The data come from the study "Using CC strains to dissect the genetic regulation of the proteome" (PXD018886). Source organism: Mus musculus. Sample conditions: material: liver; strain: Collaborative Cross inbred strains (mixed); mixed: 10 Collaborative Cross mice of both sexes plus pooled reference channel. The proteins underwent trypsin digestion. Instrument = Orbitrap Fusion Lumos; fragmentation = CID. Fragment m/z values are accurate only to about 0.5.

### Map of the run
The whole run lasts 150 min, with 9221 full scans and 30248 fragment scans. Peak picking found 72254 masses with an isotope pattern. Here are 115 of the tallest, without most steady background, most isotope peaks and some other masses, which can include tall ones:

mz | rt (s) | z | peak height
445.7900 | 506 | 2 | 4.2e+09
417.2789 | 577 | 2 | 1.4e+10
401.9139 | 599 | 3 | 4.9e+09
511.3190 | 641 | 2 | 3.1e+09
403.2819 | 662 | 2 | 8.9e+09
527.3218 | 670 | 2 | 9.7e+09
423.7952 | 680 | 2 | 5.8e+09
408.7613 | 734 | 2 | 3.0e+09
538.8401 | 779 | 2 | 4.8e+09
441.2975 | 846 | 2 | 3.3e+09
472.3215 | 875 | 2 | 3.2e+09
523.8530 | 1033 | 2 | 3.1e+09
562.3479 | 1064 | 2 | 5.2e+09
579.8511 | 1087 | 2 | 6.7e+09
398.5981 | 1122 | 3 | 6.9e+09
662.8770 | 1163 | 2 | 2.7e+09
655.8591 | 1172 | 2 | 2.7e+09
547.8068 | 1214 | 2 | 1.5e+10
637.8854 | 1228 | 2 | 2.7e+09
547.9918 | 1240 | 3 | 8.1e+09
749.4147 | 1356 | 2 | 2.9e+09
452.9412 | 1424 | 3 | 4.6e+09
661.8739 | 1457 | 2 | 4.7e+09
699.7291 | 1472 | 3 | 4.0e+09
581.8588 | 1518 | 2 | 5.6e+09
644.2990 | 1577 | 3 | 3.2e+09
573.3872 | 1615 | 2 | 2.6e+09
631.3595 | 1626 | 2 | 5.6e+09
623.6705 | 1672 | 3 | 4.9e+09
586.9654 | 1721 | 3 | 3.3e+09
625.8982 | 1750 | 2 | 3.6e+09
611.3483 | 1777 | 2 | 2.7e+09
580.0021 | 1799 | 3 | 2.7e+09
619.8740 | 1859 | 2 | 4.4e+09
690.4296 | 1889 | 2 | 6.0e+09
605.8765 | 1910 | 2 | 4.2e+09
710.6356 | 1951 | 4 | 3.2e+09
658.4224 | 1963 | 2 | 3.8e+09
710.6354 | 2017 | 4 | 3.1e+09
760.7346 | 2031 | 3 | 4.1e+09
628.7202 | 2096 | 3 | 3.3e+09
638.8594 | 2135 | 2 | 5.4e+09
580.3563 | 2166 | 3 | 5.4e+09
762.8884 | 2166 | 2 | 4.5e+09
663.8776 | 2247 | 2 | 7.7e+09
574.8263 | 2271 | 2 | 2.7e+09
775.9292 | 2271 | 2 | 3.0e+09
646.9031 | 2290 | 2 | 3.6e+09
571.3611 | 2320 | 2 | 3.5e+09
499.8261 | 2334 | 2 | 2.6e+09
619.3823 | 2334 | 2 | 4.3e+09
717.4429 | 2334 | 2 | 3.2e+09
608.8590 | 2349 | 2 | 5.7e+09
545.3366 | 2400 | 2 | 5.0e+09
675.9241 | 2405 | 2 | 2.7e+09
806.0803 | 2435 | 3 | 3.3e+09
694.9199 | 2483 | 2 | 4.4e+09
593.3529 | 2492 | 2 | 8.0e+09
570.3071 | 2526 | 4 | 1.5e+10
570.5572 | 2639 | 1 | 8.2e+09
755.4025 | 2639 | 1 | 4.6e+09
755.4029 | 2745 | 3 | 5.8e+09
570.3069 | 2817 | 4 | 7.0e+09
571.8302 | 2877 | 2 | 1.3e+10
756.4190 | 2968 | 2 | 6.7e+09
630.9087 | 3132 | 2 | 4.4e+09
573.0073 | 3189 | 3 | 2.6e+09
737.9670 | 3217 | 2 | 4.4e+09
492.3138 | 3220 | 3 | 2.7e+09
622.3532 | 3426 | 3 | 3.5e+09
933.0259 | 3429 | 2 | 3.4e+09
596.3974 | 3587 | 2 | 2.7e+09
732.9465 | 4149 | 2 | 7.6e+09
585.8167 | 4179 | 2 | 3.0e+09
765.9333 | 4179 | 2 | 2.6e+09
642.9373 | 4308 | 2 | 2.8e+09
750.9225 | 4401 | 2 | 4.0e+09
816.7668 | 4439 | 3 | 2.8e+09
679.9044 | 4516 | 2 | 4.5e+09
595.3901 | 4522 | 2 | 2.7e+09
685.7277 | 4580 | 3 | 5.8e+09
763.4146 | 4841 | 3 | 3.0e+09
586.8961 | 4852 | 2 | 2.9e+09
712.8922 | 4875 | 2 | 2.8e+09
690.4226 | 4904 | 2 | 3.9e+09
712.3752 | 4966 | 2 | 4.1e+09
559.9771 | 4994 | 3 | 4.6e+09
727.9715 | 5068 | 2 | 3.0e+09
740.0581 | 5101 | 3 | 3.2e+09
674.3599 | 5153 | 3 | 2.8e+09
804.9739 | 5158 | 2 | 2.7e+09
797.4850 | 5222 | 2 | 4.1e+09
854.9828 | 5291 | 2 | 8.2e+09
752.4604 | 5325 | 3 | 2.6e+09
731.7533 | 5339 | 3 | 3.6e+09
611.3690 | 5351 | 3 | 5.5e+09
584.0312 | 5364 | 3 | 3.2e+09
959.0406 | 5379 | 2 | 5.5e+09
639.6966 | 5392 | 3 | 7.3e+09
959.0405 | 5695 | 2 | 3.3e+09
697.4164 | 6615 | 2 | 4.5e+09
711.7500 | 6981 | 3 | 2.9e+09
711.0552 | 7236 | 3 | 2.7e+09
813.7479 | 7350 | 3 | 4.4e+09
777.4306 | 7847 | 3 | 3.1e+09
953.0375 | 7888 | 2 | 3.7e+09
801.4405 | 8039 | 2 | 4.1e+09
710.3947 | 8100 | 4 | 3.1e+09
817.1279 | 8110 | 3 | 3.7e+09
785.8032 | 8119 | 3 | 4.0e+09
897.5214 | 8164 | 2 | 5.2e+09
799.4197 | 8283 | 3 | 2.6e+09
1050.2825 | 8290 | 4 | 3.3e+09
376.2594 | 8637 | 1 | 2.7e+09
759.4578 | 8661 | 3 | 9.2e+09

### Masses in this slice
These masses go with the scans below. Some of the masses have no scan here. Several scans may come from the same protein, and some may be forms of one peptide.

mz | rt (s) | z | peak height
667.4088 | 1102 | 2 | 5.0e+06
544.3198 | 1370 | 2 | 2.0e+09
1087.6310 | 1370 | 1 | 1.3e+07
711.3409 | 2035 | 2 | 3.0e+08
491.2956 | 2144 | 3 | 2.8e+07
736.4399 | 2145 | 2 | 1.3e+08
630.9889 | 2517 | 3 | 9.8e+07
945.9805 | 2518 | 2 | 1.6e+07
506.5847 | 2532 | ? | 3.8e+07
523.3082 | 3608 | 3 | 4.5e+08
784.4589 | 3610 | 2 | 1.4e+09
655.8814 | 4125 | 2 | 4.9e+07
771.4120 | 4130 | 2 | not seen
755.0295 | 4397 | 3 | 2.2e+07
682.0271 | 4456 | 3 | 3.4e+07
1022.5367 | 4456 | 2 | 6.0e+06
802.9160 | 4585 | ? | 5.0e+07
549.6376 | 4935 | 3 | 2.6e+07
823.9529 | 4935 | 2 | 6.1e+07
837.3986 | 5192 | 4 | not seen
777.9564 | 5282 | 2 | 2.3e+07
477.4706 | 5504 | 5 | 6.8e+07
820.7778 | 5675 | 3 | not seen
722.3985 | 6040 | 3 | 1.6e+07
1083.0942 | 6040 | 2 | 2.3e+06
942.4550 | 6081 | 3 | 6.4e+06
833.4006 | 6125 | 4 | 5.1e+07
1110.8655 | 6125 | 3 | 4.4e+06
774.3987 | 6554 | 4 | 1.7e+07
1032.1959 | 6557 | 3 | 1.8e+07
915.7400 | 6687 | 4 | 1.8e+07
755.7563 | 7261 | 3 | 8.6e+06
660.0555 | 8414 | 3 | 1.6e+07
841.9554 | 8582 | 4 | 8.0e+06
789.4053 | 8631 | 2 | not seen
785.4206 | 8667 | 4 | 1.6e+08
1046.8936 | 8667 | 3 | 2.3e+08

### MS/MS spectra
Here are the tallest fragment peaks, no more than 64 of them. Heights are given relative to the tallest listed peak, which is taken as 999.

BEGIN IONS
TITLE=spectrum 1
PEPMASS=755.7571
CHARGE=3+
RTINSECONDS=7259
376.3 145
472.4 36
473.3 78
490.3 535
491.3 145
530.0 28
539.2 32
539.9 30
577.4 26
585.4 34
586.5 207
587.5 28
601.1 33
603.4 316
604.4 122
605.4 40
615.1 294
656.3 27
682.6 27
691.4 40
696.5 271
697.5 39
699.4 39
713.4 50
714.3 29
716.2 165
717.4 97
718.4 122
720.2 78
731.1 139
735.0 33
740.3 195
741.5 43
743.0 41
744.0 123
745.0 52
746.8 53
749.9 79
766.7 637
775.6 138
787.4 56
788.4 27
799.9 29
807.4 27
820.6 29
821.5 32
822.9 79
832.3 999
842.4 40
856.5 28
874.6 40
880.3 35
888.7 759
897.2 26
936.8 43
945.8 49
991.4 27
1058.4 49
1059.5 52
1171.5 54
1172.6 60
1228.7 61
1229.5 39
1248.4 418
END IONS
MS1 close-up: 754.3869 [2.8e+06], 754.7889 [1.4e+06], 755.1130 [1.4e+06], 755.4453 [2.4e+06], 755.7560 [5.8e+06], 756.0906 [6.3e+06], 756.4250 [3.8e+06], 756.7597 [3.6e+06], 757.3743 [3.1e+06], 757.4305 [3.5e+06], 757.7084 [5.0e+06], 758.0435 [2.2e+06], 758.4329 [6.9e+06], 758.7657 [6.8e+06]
Peptide call: (+229.16)-SPWIETDIGYSALINK(+229.16)
Confidence in the match: near certain, 99%
Ions assigned:
376.3	y1
473.3	y2-NH3
490.3	y2
491.3	y2 M+1
585.4	y3-H2O
586.5	b8^2
603.4	y3
615.1	b9^2
696.5	b10^2
713.4	b4
714.3	b4 M+1
731.1	b11-H2O^2
740.3	b11^2
766.7	b12-H2O^2
775.6	b12^2
832.3	b13^2
842.4	b5
856.5	y6-H2O
874.6	y6
888.7	b14^2
1171.5	b8
1228.7	b9
1229.5	b9 M+1

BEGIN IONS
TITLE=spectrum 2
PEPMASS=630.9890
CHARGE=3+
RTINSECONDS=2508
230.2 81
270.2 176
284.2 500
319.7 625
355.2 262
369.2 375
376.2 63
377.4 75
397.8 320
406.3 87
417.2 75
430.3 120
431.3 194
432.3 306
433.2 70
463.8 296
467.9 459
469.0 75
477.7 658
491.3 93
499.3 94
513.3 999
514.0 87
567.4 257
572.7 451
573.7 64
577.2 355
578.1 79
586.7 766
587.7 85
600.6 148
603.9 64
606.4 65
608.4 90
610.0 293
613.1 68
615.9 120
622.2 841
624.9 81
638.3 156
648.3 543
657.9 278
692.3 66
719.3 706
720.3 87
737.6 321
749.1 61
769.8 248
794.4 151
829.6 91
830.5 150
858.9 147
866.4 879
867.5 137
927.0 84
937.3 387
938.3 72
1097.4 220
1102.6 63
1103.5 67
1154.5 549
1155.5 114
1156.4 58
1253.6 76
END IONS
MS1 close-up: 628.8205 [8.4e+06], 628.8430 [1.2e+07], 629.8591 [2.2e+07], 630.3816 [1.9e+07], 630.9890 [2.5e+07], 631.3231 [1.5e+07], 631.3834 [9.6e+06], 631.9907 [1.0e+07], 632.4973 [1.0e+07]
Peptide call: (+229.16)-LSHAVGC(+57.02)AFAAC(+57.02)LER
Confidence in the match: near certain, 99%
Ions assigned:
284.2	b3^2
319.7	b4^2
369.2	b5^2
397.8	b6^2
417.2	y3
430.3	b2
477.7	b7^2
513.3	b8^2
567.4	b3
577.2	y4
578.1	y4 M+1
586.7	b9^2
622.2	b10^2
624.9	p-H2O^3
638.3	b4
648.3	y5
657.9	b11^2
719.3	y6
720.3	y6 M+1
737.6	b12^2
794.4	b6 or b13^2
858.9	b14^2
866.4	y7
867.5	y7 M+1
937.3	y8
938.3	y8 M+1
1097.4	y9
1154.5	y10
1155.5	y10 M+1
1253.6	y11

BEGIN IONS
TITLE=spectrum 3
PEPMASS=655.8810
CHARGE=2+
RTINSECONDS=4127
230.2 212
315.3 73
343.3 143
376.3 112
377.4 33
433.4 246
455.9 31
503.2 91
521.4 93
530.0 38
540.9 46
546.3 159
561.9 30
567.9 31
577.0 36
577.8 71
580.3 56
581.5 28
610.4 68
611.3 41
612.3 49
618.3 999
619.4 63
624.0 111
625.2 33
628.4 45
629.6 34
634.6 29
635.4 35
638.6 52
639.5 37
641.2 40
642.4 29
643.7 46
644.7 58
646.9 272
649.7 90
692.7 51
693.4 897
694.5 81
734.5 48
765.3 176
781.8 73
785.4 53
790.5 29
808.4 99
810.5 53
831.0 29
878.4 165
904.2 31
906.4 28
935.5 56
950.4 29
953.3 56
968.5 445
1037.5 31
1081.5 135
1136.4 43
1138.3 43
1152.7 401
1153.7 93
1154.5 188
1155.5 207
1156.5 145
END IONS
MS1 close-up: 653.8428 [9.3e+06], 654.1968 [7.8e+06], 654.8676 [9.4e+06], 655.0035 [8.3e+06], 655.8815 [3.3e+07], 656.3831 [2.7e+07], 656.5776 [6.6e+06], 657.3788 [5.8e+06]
Peptide call: (+229.16)-IC(+57.02)DFLGK(+229.16)
Confidence in the match: near certain, 99%
Ions assigned:
315.3	a1
343.3	b1
376.3	y1
377.4	y1 M+1
433.4	y2
503.2	b2
546.3	y3
618.3	b3
619.4	b3 M+1
646.9	p-H2O^2
693.4	y4
694.5	y4 M+1
765.3	b4
790.5	y5-H2O
808.4	y5
878.4	b5
935.5	b6
950.4	y6-H2O
968.5	y6

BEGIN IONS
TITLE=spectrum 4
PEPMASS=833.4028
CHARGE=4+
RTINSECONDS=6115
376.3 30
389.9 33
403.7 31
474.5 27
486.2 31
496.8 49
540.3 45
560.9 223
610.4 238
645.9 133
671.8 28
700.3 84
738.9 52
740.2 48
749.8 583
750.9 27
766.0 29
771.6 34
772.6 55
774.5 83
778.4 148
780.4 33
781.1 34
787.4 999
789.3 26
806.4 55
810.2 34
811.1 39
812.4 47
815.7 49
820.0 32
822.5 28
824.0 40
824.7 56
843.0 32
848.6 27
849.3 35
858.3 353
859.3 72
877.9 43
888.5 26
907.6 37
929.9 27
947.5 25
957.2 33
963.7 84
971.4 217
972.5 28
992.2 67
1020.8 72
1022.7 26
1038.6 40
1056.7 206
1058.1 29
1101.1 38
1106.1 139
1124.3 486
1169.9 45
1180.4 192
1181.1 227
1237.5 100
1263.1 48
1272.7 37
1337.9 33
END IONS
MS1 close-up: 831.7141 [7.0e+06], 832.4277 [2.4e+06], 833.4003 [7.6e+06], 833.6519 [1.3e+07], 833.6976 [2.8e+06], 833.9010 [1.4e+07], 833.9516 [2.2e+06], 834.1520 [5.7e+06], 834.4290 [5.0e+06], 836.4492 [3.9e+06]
Peptide call: (+229.16)-GHEGPVWQVAWAHPMYGNILASC(+57.02)SYDR
Confidence in the match: near certain, 99%
Ions assigned:
540.3	y4
560.9	b8^2
610.4	b4 or b9^2
645.9	b10^2
700.3	y5
749.8	b18^3
774.5	b12^2 or y20-H2O^3
778.4	a6
787.4	y6
806.4	b6
824.0	y14^2
858.3	y7
859.3	y7 M+1
957.2	b15^2
971.4	y8
972.5	y8 M+1
1038.6	b16^2
1056.7	y18^2
1106.1	y19^2
1124.3	b18^2
1181.1	b19^2
1237.5	y11-H2O or b20^2
1263.1	y21^2

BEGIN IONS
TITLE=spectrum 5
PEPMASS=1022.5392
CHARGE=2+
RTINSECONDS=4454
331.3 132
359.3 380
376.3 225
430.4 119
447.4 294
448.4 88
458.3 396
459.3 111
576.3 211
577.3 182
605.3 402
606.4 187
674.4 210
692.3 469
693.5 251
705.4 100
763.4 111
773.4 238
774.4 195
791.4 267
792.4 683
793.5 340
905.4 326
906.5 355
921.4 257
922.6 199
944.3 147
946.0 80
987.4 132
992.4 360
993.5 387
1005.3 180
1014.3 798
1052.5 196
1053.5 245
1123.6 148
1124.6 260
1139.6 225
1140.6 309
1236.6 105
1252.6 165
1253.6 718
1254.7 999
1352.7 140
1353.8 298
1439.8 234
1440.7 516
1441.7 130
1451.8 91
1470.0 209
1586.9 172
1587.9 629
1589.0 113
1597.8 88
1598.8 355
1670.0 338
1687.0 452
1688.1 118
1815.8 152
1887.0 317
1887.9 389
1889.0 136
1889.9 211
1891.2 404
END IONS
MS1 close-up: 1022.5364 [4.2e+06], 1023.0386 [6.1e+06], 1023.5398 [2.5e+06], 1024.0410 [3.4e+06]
Peptide call: (+229.16)-EVFSVNFAESEEAK(+229.16)
Confidence in the match: near certain, 99%
Ions assigned:
331.3	a1
359.3	b1
376.3	y1
430.4	a2 or y2-NH3
447.4	y2
448.4	y2 M+1
458.3	b2
459.3	b2 M+1
576.3	y3
605.3	b3
606.4	b3 M+1
674.4	b4-H2O
692.3	b4
693.5	b4 M+1
705.4	y4
763.4	a5
773.4	b5-H2O
791.4	b5
792.4	y5
793.5	y5 M+1
905.4	b6
921.4	y6
992.4	y7
1014.3	p-NH3^2
1052.5	b7
1123.6	b8
1139.6	y8
1236.6	y9-NH3
1252.6	b9
1253.6	y9
1352.7	y10
1439.8	y11
1586.9	y12
1597.8	b12

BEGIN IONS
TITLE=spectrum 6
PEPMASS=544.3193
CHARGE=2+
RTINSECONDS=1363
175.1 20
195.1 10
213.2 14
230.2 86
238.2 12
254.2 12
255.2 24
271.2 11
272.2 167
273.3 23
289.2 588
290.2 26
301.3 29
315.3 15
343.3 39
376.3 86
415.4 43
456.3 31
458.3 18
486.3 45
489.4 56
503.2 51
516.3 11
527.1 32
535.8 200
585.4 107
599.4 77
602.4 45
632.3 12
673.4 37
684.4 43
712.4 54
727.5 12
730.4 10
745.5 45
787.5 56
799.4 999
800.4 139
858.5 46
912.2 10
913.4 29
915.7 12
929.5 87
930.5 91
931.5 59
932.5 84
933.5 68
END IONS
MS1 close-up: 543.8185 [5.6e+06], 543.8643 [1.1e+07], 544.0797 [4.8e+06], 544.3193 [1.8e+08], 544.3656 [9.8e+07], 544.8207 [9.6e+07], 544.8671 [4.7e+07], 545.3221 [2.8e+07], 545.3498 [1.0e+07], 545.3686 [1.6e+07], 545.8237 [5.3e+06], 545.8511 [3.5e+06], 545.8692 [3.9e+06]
Peptide call: (+229.16)-LLEVDNR
Confidence in the match: near certain, 99%
Ions assigned:
175.1	y1
271.2	y2-H2O
272.2	y2-NH3
289.2	y2
343.3	b1
456.3	b2
486.3	y4-NH3
503.2	y4
585.4	b3
684.4	b4
745.5	y6
799.4	b5
800.4	b5 M+1
913.4	b6

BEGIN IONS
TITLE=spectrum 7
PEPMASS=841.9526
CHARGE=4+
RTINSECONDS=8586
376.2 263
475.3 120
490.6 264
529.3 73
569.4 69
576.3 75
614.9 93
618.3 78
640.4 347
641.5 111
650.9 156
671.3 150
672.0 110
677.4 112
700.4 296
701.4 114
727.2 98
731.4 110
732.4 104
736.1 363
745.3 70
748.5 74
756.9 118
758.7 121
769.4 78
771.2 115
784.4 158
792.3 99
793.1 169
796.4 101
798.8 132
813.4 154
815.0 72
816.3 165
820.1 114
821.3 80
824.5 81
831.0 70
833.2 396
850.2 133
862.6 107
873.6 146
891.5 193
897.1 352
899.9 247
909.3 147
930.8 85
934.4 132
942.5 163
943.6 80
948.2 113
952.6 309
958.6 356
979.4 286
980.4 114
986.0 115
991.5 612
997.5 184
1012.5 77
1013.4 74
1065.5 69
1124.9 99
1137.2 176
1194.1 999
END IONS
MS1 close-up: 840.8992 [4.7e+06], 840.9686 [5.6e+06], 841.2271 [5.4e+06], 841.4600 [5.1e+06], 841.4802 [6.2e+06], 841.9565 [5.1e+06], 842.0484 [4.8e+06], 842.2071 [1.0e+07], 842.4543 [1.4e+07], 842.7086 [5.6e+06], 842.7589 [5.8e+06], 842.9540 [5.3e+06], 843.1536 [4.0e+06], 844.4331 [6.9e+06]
Peptide call: (+229.16)-NSFNNPAYYVLEGVPHQLLPLEPPSLAR
Confidence in the match: very likely, 90%
Ions assigned:
618.3	y17^3
640.4	y6
641.5	y6 M+1
736.1	y13^2
769.4	y7
784.4	y14^2
862.6	y16^2
948.2	b15^2
979.4	y9
980.4	y9 M+1
1137.2	b18^2 or b8
1194.1	b19^2

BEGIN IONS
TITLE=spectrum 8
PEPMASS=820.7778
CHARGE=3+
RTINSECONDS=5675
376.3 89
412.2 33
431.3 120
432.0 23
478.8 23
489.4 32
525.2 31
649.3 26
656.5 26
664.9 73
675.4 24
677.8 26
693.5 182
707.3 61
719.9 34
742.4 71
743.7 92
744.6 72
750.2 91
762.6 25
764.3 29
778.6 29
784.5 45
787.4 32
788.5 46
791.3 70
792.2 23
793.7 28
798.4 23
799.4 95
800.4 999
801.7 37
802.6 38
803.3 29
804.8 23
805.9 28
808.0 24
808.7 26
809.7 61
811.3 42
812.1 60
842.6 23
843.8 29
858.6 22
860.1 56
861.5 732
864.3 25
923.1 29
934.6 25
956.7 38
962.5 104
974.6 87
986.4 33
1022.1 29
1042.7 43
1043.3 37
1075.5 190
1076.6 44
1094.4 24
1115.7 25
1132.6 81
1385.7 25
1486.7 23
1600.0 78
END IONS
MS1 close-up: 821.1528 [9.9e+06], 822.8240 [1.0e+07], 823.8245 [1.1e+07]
Peptide call: (+229.16)-ANVK(+100.02)GYLGPEQLPDC(+57.02)LK(+229.16)
Confidence in the match: very likely, 90%
Ions assigned:
376.3	y1
431.3	y5^2
489.4	y2
649.3	y3
664.9	y9^2
693.5	y10^2
742.4	b4
743.7	b11^2
750.2	y11^2
764.3	y4
799.4	b5
800.4	b12^2
860.1	y13^2
861.5	y5
962.5	b6
974.6	y6
986.4	b15^2
1075.5	b7
1076.6	b7 M+1
1132.6	b8
1385.7	y10
1486.7	b11

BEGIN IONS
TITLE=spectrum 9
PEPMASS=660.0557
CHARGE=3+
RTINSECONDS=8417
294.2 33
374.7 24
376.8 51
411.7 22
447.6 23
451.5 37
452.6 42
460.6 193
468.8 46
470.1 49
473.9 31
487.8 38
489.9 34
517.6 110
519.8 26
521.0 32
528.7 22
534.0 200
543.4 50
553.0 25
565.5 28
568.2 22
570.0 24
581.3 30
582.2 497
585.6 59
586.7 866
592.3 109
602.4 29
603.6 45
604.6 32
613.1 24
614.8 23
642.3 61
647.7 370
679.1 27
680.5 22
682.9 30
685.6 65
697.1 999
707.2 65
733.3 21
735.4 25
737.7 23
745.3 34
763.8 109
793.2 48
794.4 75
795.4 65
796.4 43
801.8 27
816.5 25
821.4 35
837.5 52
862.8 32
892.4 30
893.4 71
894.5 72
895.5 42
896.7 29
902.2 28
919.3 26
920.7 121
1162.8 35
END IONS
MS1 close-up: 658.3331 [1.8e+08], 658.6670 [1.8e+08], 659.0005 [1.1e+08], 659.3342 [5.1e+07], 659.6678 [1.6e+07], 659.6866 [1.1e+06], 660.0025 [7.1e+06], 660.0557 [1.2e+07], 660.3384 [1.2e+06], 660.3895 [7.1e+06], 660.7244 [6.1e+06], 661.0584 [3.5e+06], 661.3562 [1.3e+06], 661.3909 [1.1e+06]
Peptide call: (+229.16)-SFM(+15.99)PIVLEMVPLK(+229.16)
Confidence in the match: likely, 65%
Competing matches: other (long shot, 35%)
Ions assigned:
460.6	b6^2
517.6	b7^2
582.2	b8^2
586.7	y3
647.7	b9^2
685.6	y4
697.1	b10^2
816.5	y5
821.4	b5
920.7	b6
1162.8	b8

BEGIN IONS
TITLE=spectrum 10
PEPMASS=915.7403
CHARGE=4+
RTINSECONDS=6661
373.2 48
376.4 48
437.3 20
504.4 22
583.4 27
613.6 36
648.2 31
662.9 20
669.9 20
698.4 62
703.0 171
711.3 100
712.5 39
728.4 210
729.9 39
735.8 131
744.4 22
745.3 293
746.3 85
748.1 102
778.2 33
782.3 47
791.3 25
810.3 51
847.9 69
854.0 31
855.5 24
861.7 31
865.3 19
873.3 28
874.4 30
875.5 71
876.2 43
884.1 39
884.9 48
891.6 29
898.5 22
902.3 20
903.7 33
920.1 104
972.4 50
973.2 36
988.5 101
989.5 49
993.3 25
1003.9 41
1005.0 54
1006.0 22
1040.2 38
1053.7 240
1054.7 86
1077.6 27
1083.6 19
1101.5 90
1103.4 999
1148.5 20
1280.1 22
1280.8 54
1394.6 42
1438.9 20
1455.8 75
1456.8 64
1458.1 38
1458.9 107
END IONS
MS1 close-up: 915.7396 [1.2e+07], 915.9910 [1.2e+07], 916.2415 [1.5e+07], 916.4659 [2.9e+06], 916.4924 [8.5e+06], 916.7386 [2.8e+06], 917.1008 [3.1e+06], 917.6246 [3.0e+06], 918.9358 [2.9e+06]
Peptide call: (+229.16)-INNAHTIGC(+57.02)NAVSWAPAVVPGSLIDQPSGQK(+229.16)
Confidence in the match: near certain, 99%
Ions assigned:
373.2	y5^2
376.4	y1
504.4	y2
648.2	y4
662.9	b10^2
698.4	b11^2
728.4	y5-NH3 or y12^2
745.3	y5
746.3	y5 M+1
748.1	b12^2
855.5	y6-H2O
873.3	y6
920.1	b15^2
988.5	y7
989.5	y7 M+1
1003.9	b17^2
1040.2	y18^2
1053.7	b18^2
1101.5	y8
1103.4	b19^2
1280.1	b23^2
1455.8	y12
1456.8	y12 M+1

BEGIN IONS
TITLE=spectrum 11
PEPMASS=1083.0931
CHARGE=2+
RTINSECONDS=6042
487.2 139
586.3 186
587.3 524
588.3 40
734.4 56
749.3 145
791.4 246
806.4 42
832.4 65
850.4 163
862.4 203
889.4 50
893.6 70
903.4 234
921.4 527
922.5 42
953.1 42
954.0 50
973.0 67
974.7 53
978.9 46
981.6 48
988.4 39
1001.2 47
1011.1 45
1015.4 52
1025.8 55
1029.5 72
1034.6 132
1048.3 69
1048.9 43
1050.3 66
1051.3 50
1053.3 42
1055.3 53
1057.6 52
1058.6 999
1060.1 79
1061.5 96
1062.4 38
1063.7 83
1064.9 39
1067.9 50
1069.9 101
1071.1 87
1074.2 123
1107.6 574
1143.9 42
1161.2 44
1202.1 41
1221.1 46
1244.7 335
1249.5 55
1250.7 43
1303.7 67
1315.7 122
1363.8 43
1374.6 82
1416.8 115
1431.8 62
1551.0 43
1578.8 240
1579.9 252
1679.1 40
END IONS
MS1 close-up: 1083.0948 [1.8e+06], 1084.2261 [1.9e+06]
Peptide call: (+229.16)-QEVYTAWPVAGFPGGK(+229.16)
Confidence in the match: near certain, 99%
Ions assigned:
487.2	b2
586.3	b3
587.3	y4
588.3	y4 M+1
734.4	y5
749.3	b4
791.4	y6
832.4	b5-H2O
850.4	b5
862.4	y7
903.4	b6-H2O
921.4	b6
922.5	b6 M+1
1058.6	y9
1074.2	p-H2O^2
1107.6	b7
1244.7	y10
1303.7	b9
1315.7	y11
1374.6	b10
1416.8	y12
1431.8	b11
1578.8	b12

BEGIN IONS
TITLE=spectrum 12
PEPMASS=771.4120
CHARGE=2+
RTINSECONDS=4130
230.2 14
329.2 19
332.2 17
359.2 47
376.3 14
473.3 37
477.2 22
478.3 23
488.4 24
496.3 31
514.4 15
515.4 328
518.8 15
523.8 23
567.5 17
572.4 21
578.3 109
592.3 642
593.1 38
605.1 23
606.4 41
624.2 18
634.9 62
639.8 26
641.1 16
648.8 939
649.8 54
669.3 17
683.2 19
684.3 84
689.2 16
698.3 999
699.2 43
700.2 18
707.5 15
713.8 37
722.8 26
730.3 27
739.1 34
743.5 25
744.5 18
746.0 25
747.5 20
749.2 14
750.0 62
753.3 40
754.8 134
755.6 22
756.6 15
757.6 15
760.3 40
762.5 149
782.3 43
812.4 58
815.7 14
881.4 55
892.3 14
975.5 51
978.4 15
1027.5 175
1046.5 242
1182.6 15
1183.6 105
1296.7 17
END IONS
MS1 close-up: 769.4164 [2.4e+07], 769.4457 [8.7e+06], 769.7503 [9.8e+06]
Peptide call: (+229.16)-LGDPAEYAHLVQ
Confidence in the match: near certain, 99%
Ions assigned:
359.2	y3
478.3	y4-H2O
496.3	y4
515.4	b3
592.3	b9^2
648.8	b10^2
698.3	b11^2
730.3	y6
762.5	p-H2O^2
812.4	b6
975.5	b7
1027.5	y9
1046.5	b8
1183.6	b9
1296.7	b10

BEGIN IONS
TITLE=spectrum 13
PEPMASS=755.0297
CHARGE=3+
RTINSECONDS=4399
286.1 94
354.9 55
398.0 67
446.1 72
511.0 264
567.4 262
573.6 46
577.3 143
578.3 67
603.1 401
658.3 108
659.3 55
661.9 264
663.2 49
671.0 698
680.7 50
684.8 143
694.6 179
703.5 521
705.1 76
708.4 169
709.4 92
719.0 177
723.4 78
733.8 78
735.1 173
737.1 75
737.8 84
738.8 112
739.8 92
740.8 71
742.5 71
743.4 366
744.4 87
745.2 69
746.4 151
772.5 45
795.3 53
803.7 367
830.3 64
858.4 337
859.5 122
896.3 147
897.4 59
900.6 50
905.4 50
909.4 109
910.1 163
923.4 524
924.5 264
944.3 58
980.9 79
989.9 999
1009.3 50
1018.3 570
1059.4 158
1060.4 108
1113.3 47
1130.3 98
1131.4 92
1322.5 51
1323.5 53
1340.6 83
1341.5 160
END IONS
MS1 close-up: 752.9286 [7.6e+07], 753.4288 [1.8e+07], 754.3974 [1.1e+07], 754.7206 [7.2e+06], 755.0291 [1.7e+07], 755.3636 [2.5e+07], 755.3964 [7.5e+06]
Peptide call: unassigned

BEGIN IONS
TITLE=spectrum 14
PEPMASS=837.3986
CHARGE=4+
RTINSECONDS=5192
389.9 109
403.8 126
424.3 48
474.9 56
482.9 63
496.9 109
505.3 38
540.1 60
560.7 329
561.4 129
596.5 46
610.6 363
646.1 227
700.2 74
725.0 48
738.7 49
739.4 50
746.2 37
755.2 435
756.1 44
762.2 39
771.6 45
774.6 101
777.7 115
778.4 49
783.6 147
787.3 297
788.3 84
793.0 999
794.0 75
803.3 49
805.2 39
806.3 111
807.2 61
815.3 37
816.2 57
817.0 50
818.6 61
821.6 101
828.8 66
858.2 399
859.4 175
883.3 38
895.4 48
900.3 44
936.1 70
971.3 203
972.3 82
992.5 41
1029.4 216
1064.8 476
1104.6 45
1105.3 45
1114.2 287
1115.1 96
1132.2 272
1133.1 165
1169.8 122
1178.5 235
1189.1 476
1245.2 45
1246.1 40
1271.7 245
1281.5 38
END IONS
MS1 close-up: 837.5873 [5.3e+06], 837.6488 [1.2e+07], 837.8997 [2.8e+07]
Against scan 4, the neutral mass is about 15.98 Da heavier. The peaks in common include scan 4's b6, b8^2, b10^2, y4, y5, y6, y7 and y8. Moved by the same mass, divided by the ion's charge: that scan's b18^2 to 1132.2, b18^3 to 755.2, b19^2 to 1189.1, y18^2 to 1064.8, y19^2 to 1114.2.
Peptide call: (+229.16)-GHEGPVWQVAWAHPM(+15.99)YGNILASC(+57.02)SYDR
Confidence in the match: near certain, 99%
Ions assigned:
403.8	b6^2
424.3	b2
496.9	b7^2
540.1	y4
560.7	b8^2
610.6	b9^2
646.1	b10^2
700.2	y5
755.2	b18^3
783.6	y13^2
787.3	y6
793.0	b19^3
806.3	b6
807.2	b6 M+1
858.2	y7
859.4	y7 M+1
900.3	y15^2
936.1	y16^2
971.3	y8
972.3	y8 M+1
992.5	b7
1029.4	y17^2
1064.8	y18^2
1114.2	y19^2
1132.2	b18^2
1178.5	y20^2
1189.1	b19^2
1245.2	b20^2

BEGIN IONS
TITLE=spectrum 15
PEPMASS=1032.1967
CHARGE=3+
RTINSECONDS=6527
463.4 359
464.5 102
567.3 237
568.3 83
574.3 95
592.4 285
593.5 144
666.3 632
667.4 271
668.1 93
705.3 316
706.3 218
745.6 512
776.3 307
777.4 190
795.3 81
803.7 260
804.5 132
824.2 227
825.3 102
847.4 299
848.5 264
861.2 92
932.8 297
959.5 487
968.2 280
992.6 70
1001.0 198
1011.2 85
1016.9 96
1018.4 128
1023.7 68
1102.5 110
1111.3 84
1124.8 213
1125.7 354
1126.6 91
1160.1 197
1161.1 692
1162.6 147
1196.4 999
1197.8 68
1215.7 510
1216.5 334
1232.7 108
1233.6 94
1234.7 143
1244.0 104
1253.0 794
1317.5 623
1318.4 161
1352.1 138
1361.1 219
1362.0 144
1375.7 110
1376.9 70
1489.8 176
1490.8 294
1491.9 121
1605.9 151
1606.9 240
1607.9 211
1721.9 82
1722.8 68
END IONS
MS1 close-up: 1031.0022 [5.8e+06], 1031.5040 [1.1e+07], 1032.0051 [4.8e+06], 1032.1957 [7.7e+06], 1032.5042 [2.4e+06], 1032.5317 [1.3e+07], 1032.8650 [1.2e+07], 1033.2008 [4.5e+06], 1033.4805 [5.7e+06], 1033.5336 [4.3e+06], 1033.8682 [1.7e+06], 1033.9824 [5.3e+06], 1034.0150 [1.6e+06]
Peptide call: (+229.16)-HAEVPPGTC(+57.02)PVDPFEAQWAALESK(+229.16)
Confidence in the match: near certain, 99%
Ions assigned:
463.4	y2
464.5	y2 M+1
567.3	b3
568.3	b3 M+1
574.3	y3-H2O
592.4	y3
593.5	y3 M+1
666.3	b4
667.4	b4 M+1
705.3	y4
745.6	b12^2
776.3	y5
777.4	y5 M+1
803.7	y12^2
847.4	y6
861.2	y13^2
959.5	y15^2
1018.4	b8
1124.8	b18^2
1160.1	b19^2
1232.7	y9
1233.6	y9 M+1
1489.8	b12
1605.9	y12

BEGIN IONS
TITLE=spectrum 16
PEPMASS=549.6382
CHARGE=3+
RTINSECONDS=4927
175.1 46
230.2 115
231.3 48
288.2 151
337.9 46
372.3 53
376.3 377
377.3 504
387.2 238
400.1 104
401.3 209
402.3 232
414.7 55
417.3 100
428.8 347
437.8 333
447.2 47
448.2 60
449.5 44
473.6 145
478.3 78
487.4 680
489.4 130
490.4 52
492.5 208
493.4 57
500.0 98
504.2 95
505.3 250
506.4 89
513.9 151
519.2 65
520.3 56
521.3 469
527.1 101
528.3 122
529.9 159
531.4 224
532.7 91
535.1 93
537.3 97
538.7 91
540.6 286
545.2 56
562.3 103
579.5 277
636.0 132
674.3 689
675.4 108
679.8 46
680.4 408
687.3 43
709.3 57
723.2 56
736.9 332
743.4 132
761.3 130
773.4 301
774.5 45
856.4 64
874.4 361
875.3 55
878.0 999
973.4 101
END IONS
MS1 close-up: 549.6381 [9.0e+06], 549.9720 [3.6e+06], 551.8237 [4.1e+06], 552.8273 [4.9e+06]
Peptide call: (+229.16)-VMVDSLVEQEIR
Confidence in the match: near certain, 99%
Ions assigned:
175.1	y1
288.2	y2
387.2	y6^2
400.1	y3-NH3
417.3	y3
428.8	b6-H2O^2
437.8	b6^2
487.4	y8^2 or b7^2
527.1	y4-H2O
528.3	y4-NH3
674.3	y5 or b4
680.4	b10^2
736.9	b11^2
743.4	b5-H2O
761.3	b5
773.4	y6
774.5	y6 M+1
856.4	b6-H2O
874.4	b6
875.3	b6 M+1
973.4	y8 or b7

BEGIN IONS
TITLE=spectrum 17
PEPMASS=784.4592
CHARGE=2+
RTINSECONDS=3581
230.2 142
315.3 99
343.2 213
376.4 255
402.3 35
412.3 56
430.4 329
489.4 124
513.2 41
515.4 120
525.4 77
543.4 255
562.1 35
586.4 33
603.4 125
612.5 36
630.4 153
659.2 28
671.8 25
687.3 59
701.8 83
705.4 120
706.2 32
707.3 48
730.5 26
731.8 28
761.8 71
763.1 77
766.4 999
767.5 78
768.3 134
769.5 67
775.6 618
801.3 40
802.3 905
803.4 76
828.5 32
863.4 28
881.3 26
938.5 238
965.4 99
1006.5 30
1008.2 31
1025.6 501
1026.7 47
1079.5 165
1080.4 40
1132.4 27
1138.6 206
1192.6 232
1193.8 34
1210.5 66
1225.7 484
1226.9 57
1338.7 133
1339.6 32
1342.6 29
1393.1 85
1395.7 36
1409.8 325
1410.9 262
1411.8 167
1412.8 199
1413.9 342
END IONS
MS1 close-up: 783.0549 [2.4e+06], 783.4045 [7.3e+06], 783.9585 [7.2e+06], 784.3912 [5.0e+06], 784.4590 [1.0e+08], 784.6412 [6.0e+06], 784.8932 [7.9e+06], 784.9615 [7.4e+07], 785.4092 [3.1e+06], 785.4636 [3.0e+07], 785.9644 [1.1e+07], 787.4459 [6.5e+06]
Peptide call: (+229.16)-LSISGDYNLK(+229.16)
Confidence in the match: near certain, 99%
Ions assigned:
315.3	a1
343.2	b1
376.4	y1
402.3	a2
412.3	b2-H2O
430.4	b2
489.4	y2
513.2	y7^2
515.4	a3
525.4	b3-H2O
543.4	b3
586.4	y3-NH3
603.4	y3
612.5	b4-H2O
630.4	b4
766.4	y4
767.5	y4 M+1
775.6	p-H2O^2
802.3	b6
803.4	b6 M+1
863.4	y5-H2O
938.5	y6
965.4	b7
1025.6	y7
1026.7	y7 M+1
1079.5	b8
1080.4	b8 M+1
1138.6	y8
1192.6	b9
1193.8	b9 M+1
1225.7	y9
1226.9	y9 M+1

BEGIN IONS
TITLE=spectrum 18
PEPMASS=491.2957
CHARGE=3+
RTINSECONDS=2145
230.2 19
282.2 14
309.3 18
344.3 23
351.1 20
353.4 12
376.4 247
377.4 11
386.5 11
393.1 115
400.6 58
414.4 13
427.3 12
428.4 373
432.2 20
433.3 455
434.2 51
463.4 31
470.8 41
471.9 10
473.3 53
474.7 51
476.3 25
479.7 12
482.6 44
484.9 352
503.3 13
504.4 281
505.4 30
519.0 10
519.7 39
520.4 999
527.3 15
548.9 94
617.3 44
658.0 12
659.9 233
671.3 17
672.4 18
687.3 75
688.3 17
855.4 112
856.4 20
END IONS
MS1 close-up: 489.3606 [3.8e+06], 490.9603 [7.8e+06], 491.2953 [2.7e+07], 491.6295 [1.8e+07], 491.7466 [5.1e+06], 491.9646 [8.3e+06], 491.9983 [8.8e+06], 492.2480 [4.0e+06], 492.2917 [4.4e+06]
Peptide call: (+229.16)-SPIC(+57.02)PALAGK(+229.16)
Confidence in the match: near certain, 99%
Ions assigned:
376.4	y1
377.4	y1 M+1
393.1	b5^2 or y6^2
428.4	b6^2
433.3	y2
434.2	y2 M+1
473.3	y7^2
484.9	b7^2
504.4	y3
505.4	y3 M+1
520.4	b8^2
548.9	b9^2
617.3	y4
687.3	b4
855.4	b6
856.4	b6 M+1

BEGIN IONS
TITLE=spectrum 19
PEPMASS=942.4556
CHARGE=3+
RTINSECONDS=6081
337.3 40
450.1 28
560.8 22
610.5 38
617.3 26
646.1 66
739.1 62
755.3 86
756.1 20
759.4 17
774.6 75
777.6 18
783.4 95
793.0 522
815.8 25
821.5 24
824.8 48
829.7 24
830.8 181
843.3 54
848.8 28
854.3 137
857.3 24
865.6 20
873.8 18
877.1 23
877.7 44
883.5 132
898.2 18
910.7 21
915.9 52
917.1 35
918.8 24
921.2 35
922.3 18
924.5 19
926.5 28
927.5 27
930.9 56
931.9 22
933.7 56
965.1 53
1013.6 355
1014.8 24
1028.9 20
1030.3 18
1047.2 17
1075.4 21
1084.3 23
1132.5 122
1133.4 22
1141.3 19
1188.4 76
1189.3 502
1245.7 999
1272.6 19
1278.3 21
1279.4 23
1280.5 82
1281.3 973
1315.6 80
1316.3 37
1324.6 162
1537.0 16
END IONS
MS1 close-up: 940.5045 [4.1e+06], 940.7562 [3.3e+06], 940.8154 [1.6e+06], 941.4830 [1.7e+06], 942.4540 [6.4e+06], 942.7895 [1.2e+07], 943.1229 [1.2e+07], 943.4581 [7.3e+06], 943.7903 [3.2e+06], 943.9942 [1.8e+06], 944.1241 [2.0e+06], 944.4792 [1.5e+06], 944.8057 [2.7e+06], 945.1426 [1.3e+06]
Against scan 14, the neutral mass is about 521.22 Da lighter. The peaks in common include that scan's b8^2, b18^3 and b19^3. Shifted by that mass: that scan's y8 to 450.1 (y4 here).
Peptide call: (+229.16)-GHEGPVWQVAWAHPM(+15.99)YGNILASC(+57.02)
Confidence in the match: very likely, 85%
Competing matches: other (long shot, 15%)
Ions assigned:
450.1	y4
560.8	b8^2
739.1	b11^2
755.3	b18^3
774.6	b12^2
793.0	b19^3
830.8	b20^3
843.3	b13^2
854.3	b21^3
883.5	b22^3
965.1	b15^2
1280.5	b21^2
1315.6	b22-NH3^2 or b22-H2O^2
1324.6	b22^2

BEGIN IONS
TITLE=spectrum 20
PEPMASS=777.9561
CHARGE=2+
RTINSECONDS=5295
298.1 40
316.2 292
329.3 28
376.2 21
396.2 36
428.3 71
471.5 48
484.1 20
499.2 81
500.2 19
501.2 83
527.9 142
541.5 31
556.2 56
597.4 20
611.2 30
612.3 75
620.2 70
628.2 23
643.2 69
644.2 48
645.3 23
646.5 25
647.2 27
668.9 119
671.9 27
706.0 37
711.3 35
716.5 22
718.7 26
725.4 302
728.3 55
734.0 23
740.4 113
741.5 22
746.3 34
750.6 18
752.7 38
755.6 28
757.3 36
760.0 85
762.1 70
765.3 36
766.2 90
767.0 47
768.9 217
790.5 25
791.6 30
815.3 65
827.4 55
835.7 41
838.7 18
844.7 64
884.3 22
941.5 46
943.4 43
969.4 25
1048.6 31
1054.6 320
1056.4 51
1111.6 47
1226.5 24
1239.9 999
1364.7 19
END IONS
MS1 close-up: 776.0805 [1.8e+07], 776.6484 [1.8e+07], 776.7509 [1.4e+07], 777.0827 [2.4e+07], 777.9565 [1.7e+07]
Peptide call: (+229.16)-VAVLGASGGIGQPLS
Confidence in the match: near certain, 99%
Ions assigned:
298.1	y3-H2O
316.2	y3
329.3	b1
499.2	b3
500.2	b3 M+1
501.2	y5
612.3	b4
711.3	y8-NH3
728.3	y8
740.4	b6
741.5	b6 M+1
768.9	p-H2O^2
815.3	y9
827.4	b7
941.5	b9
943.4	y11
1054.6	b10
1056.4	y12
1111.6	b11
1226.5	y14
1239.9	b12

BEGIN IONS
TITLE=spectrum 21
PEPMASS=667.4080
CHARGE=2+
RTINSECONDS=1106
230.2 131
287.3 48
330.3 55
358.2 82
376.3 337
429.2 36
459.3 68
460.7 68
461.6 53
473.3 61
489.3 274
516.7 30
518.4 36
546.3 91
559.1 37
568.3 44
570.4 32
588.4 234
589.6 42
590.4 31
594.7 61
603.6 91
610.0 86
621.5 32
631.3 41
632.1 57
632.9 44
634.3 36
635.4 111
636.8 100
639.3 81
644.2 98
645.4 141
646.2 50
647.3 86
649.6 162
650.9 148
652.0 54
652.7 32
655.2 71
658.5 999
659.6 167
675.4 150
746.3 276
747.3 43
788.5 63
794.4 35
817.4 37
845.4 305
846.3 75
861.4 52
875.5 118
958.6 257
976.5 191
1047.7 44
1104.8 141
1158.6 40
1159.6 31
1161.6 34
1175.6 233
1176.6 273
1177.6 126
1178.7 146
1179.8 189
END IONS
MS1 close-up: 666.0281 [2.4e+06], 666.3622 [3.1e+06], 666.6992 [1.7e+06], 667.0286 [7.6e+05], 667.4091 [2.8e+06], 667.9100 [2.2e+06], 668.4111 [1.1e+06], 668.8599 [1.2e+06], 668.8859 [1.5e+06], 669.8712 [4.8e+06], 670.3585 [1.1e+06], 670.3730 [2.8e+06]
Peptide call: (+229.16)-GATSEAVLK(+229.16)
Confidence in the match: near certain, 99%
Ions assigned:
287.3	b1
358.2	b2
376.3	y1
459.3	b3
489.3	y2
518.4	a4
546.3	b4
570.4	y3-H2O
588.4	y3
589.6	y3 M+1
658.5	p-H2O^2
675.4	b5
746.3	b6
747.3	b6 M+1
788.5	y5
817.4	a7
845.4	b7
846.3	b7 M+1
875.5	y6
958.6	b8 or y7-H2O
976.5	y7
1047.7	y8

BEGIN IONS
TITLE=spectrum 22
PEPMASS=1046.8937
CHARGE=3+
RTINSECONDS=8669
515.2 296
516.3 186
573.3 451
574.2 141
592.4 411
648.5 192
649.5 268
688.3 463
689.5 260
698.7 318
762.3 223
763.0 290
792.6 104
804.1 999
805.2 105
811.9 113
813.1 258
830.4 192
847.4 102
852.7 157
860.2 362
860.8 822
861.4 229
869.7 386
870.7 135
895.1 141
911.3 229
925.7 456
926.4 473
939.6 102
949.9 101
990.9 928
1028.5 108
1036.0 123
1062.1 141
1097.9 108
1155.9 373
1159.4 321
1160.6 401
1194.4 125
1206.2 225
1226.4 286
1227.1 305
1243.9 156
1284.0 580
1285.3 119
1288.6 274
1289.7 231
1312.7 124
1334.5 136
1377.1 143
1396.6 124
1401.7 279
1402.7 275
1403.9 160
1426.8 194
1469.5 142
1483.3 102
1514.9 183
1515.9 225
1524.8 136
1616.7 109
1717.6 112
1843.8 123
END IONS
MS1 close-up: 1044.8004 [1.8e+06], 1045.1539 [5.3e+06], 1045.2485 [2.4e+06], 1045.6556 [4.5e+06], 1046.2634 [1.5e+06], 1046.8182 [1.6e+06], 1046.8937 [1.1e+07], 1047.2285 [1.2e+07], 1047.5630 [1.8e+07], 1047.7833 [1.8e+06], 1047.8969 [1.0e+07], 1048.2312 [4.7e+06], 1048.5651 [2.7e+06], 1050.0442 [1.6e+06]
Peptide call: (+229.16)-LGDPAEYAHLVQTIIENPFLN(+0.98)GEVIR
Confidence in the match: near certain, 99%
Ions assigned:
515.2	b3
516.3	y4
573.3	y5
574.2	y5 M+1
592.4	b9^2
688.3	y6
698.7	y18^3 or b11^2
762.3	b12^2
804.1	b13-H2O^2
813.1	b13^2
869.7	b14^2
926.4	b15^2
990.9	b16^2
1028.5	b8-H2O or y9-NH3
1159.4	y10
1160.6	b19-H2O^2
1226.4	b20^2
1284.0	b21^2
1288.6	y11
1289.7	y11 M+1
1312.7	y23^2
1377.1	b23^2
1401.7	y12
1402.7	y12 M+1

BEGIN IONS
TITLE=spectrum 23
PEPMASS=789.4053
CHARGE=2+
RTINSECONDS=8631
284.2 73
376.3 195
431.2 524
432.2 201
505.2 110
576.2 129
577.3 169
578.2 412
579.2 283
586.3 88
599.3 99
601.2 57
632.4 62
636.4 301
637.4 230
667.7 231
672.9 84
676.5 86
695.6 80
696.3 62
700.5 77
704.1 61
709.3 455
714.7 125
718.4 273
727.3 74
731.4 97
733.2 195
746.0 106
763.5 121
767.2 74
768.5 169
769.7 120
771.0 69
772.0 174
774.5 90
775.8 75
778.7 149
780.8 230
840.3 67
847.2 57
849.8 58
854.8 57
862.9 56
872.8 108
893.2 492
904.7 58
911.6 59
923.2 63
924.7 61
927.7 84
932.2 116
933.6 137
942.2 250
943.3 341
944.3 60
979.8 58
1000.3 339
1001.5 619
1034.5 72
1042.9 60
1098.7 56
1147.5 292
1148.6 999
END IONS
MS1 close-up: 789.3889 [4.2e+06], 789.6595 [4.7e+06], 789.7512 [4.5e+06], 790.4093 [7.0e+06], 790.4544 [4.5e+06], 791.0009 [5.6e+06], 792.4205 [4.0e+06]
Peptide call: (+229.16)-MAGFPPGIFPWE
Confidence in the match: very likely, 90%
Ions assigned:
431.2	y3
578.2	y4
636.4	b4
733.2	b5
942.2	y8
1000.3	b8
1147.5	b9

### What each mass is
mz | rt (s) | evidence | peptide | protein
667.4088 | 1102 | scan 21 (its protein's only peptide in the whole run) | (+229.16)-GATSEAVLK(+229.16) | Tyw3 (rests on one peptide)
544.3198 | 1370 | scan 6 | (+229.16)-LLEVDNR | Mtco2
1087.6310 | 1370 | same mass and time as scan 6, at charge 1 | (+229.16)-LLEVDNR | Mtco2
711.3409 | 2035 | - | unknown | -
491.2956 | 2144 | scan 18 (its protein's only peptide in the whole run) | (+229.16)-SPIC(+57.02)PALAGK(+229.16) | Sirt5 (rests on one peptide)
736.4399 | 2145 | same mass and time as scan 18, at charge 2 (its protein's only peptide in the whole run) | (+229.16)-SPIC(+57.02)PALAGK(+229.16) | Sirt5 (rests on one peptide)
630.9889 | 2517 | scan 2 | (+229.16)-LSHAVGC(+57.02)AFAAC(+57.02)LER | Numb (or a close relative)
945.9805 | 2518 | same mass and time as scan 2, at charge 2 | (+229.16)-LSHAVGC(+57.02)AFAAC(+57.02)LER | Numb (or a close relative)
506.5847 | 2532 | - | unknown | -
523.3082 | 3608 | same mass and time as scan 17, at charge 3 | (+229.16)-LSISGDYNLK(+229.16) | Serpina1b
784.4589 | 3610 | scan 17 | (+229.16)-LSISGDYNLK(+229.16) | Serpina1b
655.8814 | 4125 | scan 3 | (+229.16)-IC(+57.02)DFLGK(+229.16) | Sult2a1 (or a close relative)
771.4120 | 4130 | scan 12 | (+229.16)-LGDPAEYAHLVQ | Hsd17b10
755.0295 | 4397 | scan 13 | unknown | -
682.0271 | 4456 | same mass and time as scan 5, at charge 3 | (+229.16)-EVFSVNFAESEEAK(+229.16) | Serpina1b (or a close relative)
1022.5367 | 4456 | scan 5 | (+229.16)-EVFSVNFAESEEAK(+229.16) | Serpina1b (or a close relative)
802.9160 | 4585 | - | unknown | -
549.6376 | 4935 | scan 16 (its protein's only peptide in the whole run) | (+229.16)-VMVDSLVEQEIR | Nup107 (rests on one peptide)
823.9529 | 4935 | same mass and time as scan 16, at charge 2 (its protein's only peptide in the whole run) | (+229.16)-VMVDSLVEQEIR | Nup107 (rests on one peptide)
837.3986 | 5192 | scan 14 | (+229.16)-GHEGPVWQVAWAHPM(+15.99)YGNILASC(+57.02)SYDR | Sec13
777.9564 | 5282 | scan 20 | (+229.16)-VAVLGASGGIGQPLS | Mdh2
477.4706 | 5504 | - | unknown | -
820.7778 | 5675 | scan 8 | (+229.16)-ANVK(+100.02)GYLGPEQLPDC(+57.02)LK(+229.16) | Mdh2
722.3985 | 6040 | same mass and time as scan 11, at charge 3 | (+229.16)-QEVYTAWPVAGFPGGK(+229.16) | Afg2a
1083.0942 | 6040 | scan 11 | (+229.16)-QEVYTAWPVAGFPGGK(+229.16) | Afg2a
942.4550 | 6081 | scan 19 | (+229.16)-GHEGPVWQVAWAHPM(+15.99)YGNILASC(+57.02) | Sec13
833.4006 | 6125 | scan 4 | (+229.16)-GHEGPVWQVAWAHPMYGNILASC(+57.02)SYDR | Sec13
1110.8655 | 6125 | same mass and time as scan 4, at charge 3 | (+229.16)-GHEGPVWQVAWAHPMYGNILASC(+57.02)SYDR | Sec13
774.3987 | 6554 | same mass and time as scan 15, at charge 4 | (+229.16)-HAEVPPGTC(+57.02)PVDPFEAQWAALESK(+229.16) | Numb
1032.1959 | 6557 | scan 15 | (+229.16)-HAEVPPGTC(+57.02)PVDPFEAQWAALESK(+229.16) | Numb
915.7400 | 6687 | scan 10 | (+229.16)-INNAHTIGC(+57.02)NAVSWAPAVVPGSLIDQPSGQK(+229.16) | Sec13
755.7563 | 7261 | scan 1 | (+229.16)-SPWIETDIGYSALINK(+229.16) | Sult2a1
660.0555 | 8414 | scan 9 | (+229.16)-SFM(+15.99)PIVLEMVPLK(+229.16) (uncertain) | Mtco2, if the peptide is right
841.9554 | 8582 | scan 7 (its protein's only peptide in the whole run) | (+229.16)-NSFNNPAYYVLEGVPHQLLPLEPPSLAR | Inppl1 (rests on one peptide)
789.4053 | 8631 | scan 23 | (+229.16)-MAGFPPGIFPWE | Sult2a1
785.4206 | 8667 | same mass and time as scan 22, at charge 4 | (+229.16)-LGDPAEYAHLVQTIIENPFLN(+0.98)GEVIR | Hsd17b10
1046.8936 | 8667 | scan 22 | (+229.16)-LGDPAEYAHLVQTIIENPFLN(+0.98)GEVIR | Hsd17b10

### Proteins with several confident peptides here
- Scans 1, 3 and 23: 3 peptides of Sulfotransferase 2A1 (Sult2a1, P52843). These scans cover residues 75-90, 198-204 and 274-285 of its 285 residues. 1 of the peptides could also come from a close relative.
- Scans 2 and 15: 2 peptides of Protein numb homolog (Numb, Q9QZS3). These scans cover residues 154-168 and 605-628 of its 653 residues. 1 of the peptides could also come from a close relative.
- Scans 4, 10, 14 and 19: 3 peptides of Protein SEC13 homolog (Sec13, Q9D1M0). These scans cover residues 55-81 and 145-175 of its 322 residues.
- Scans 5 and 17: 2 peptides of Alpha-1-antitrypsin 1-2 (Serpina1b, P22599). These scans cover residues 159-172 and 309-318 of its 413 residues. 1 of the peptides could also come from a close relative.
- Scans 8 and 20: 2 peptides of Malate dehydrogenase, mitochondrial (Mdh2, P08249). These scans cover residues 27-41 and 75-91 of its 338 residues.
- Scans 12 and 22: 2 peptides of 3-hydroxyacyl-CoA dehydrogenase type-2 (Hsd17b10, O08756). These scans cover residues 227-252 of its 261 residues.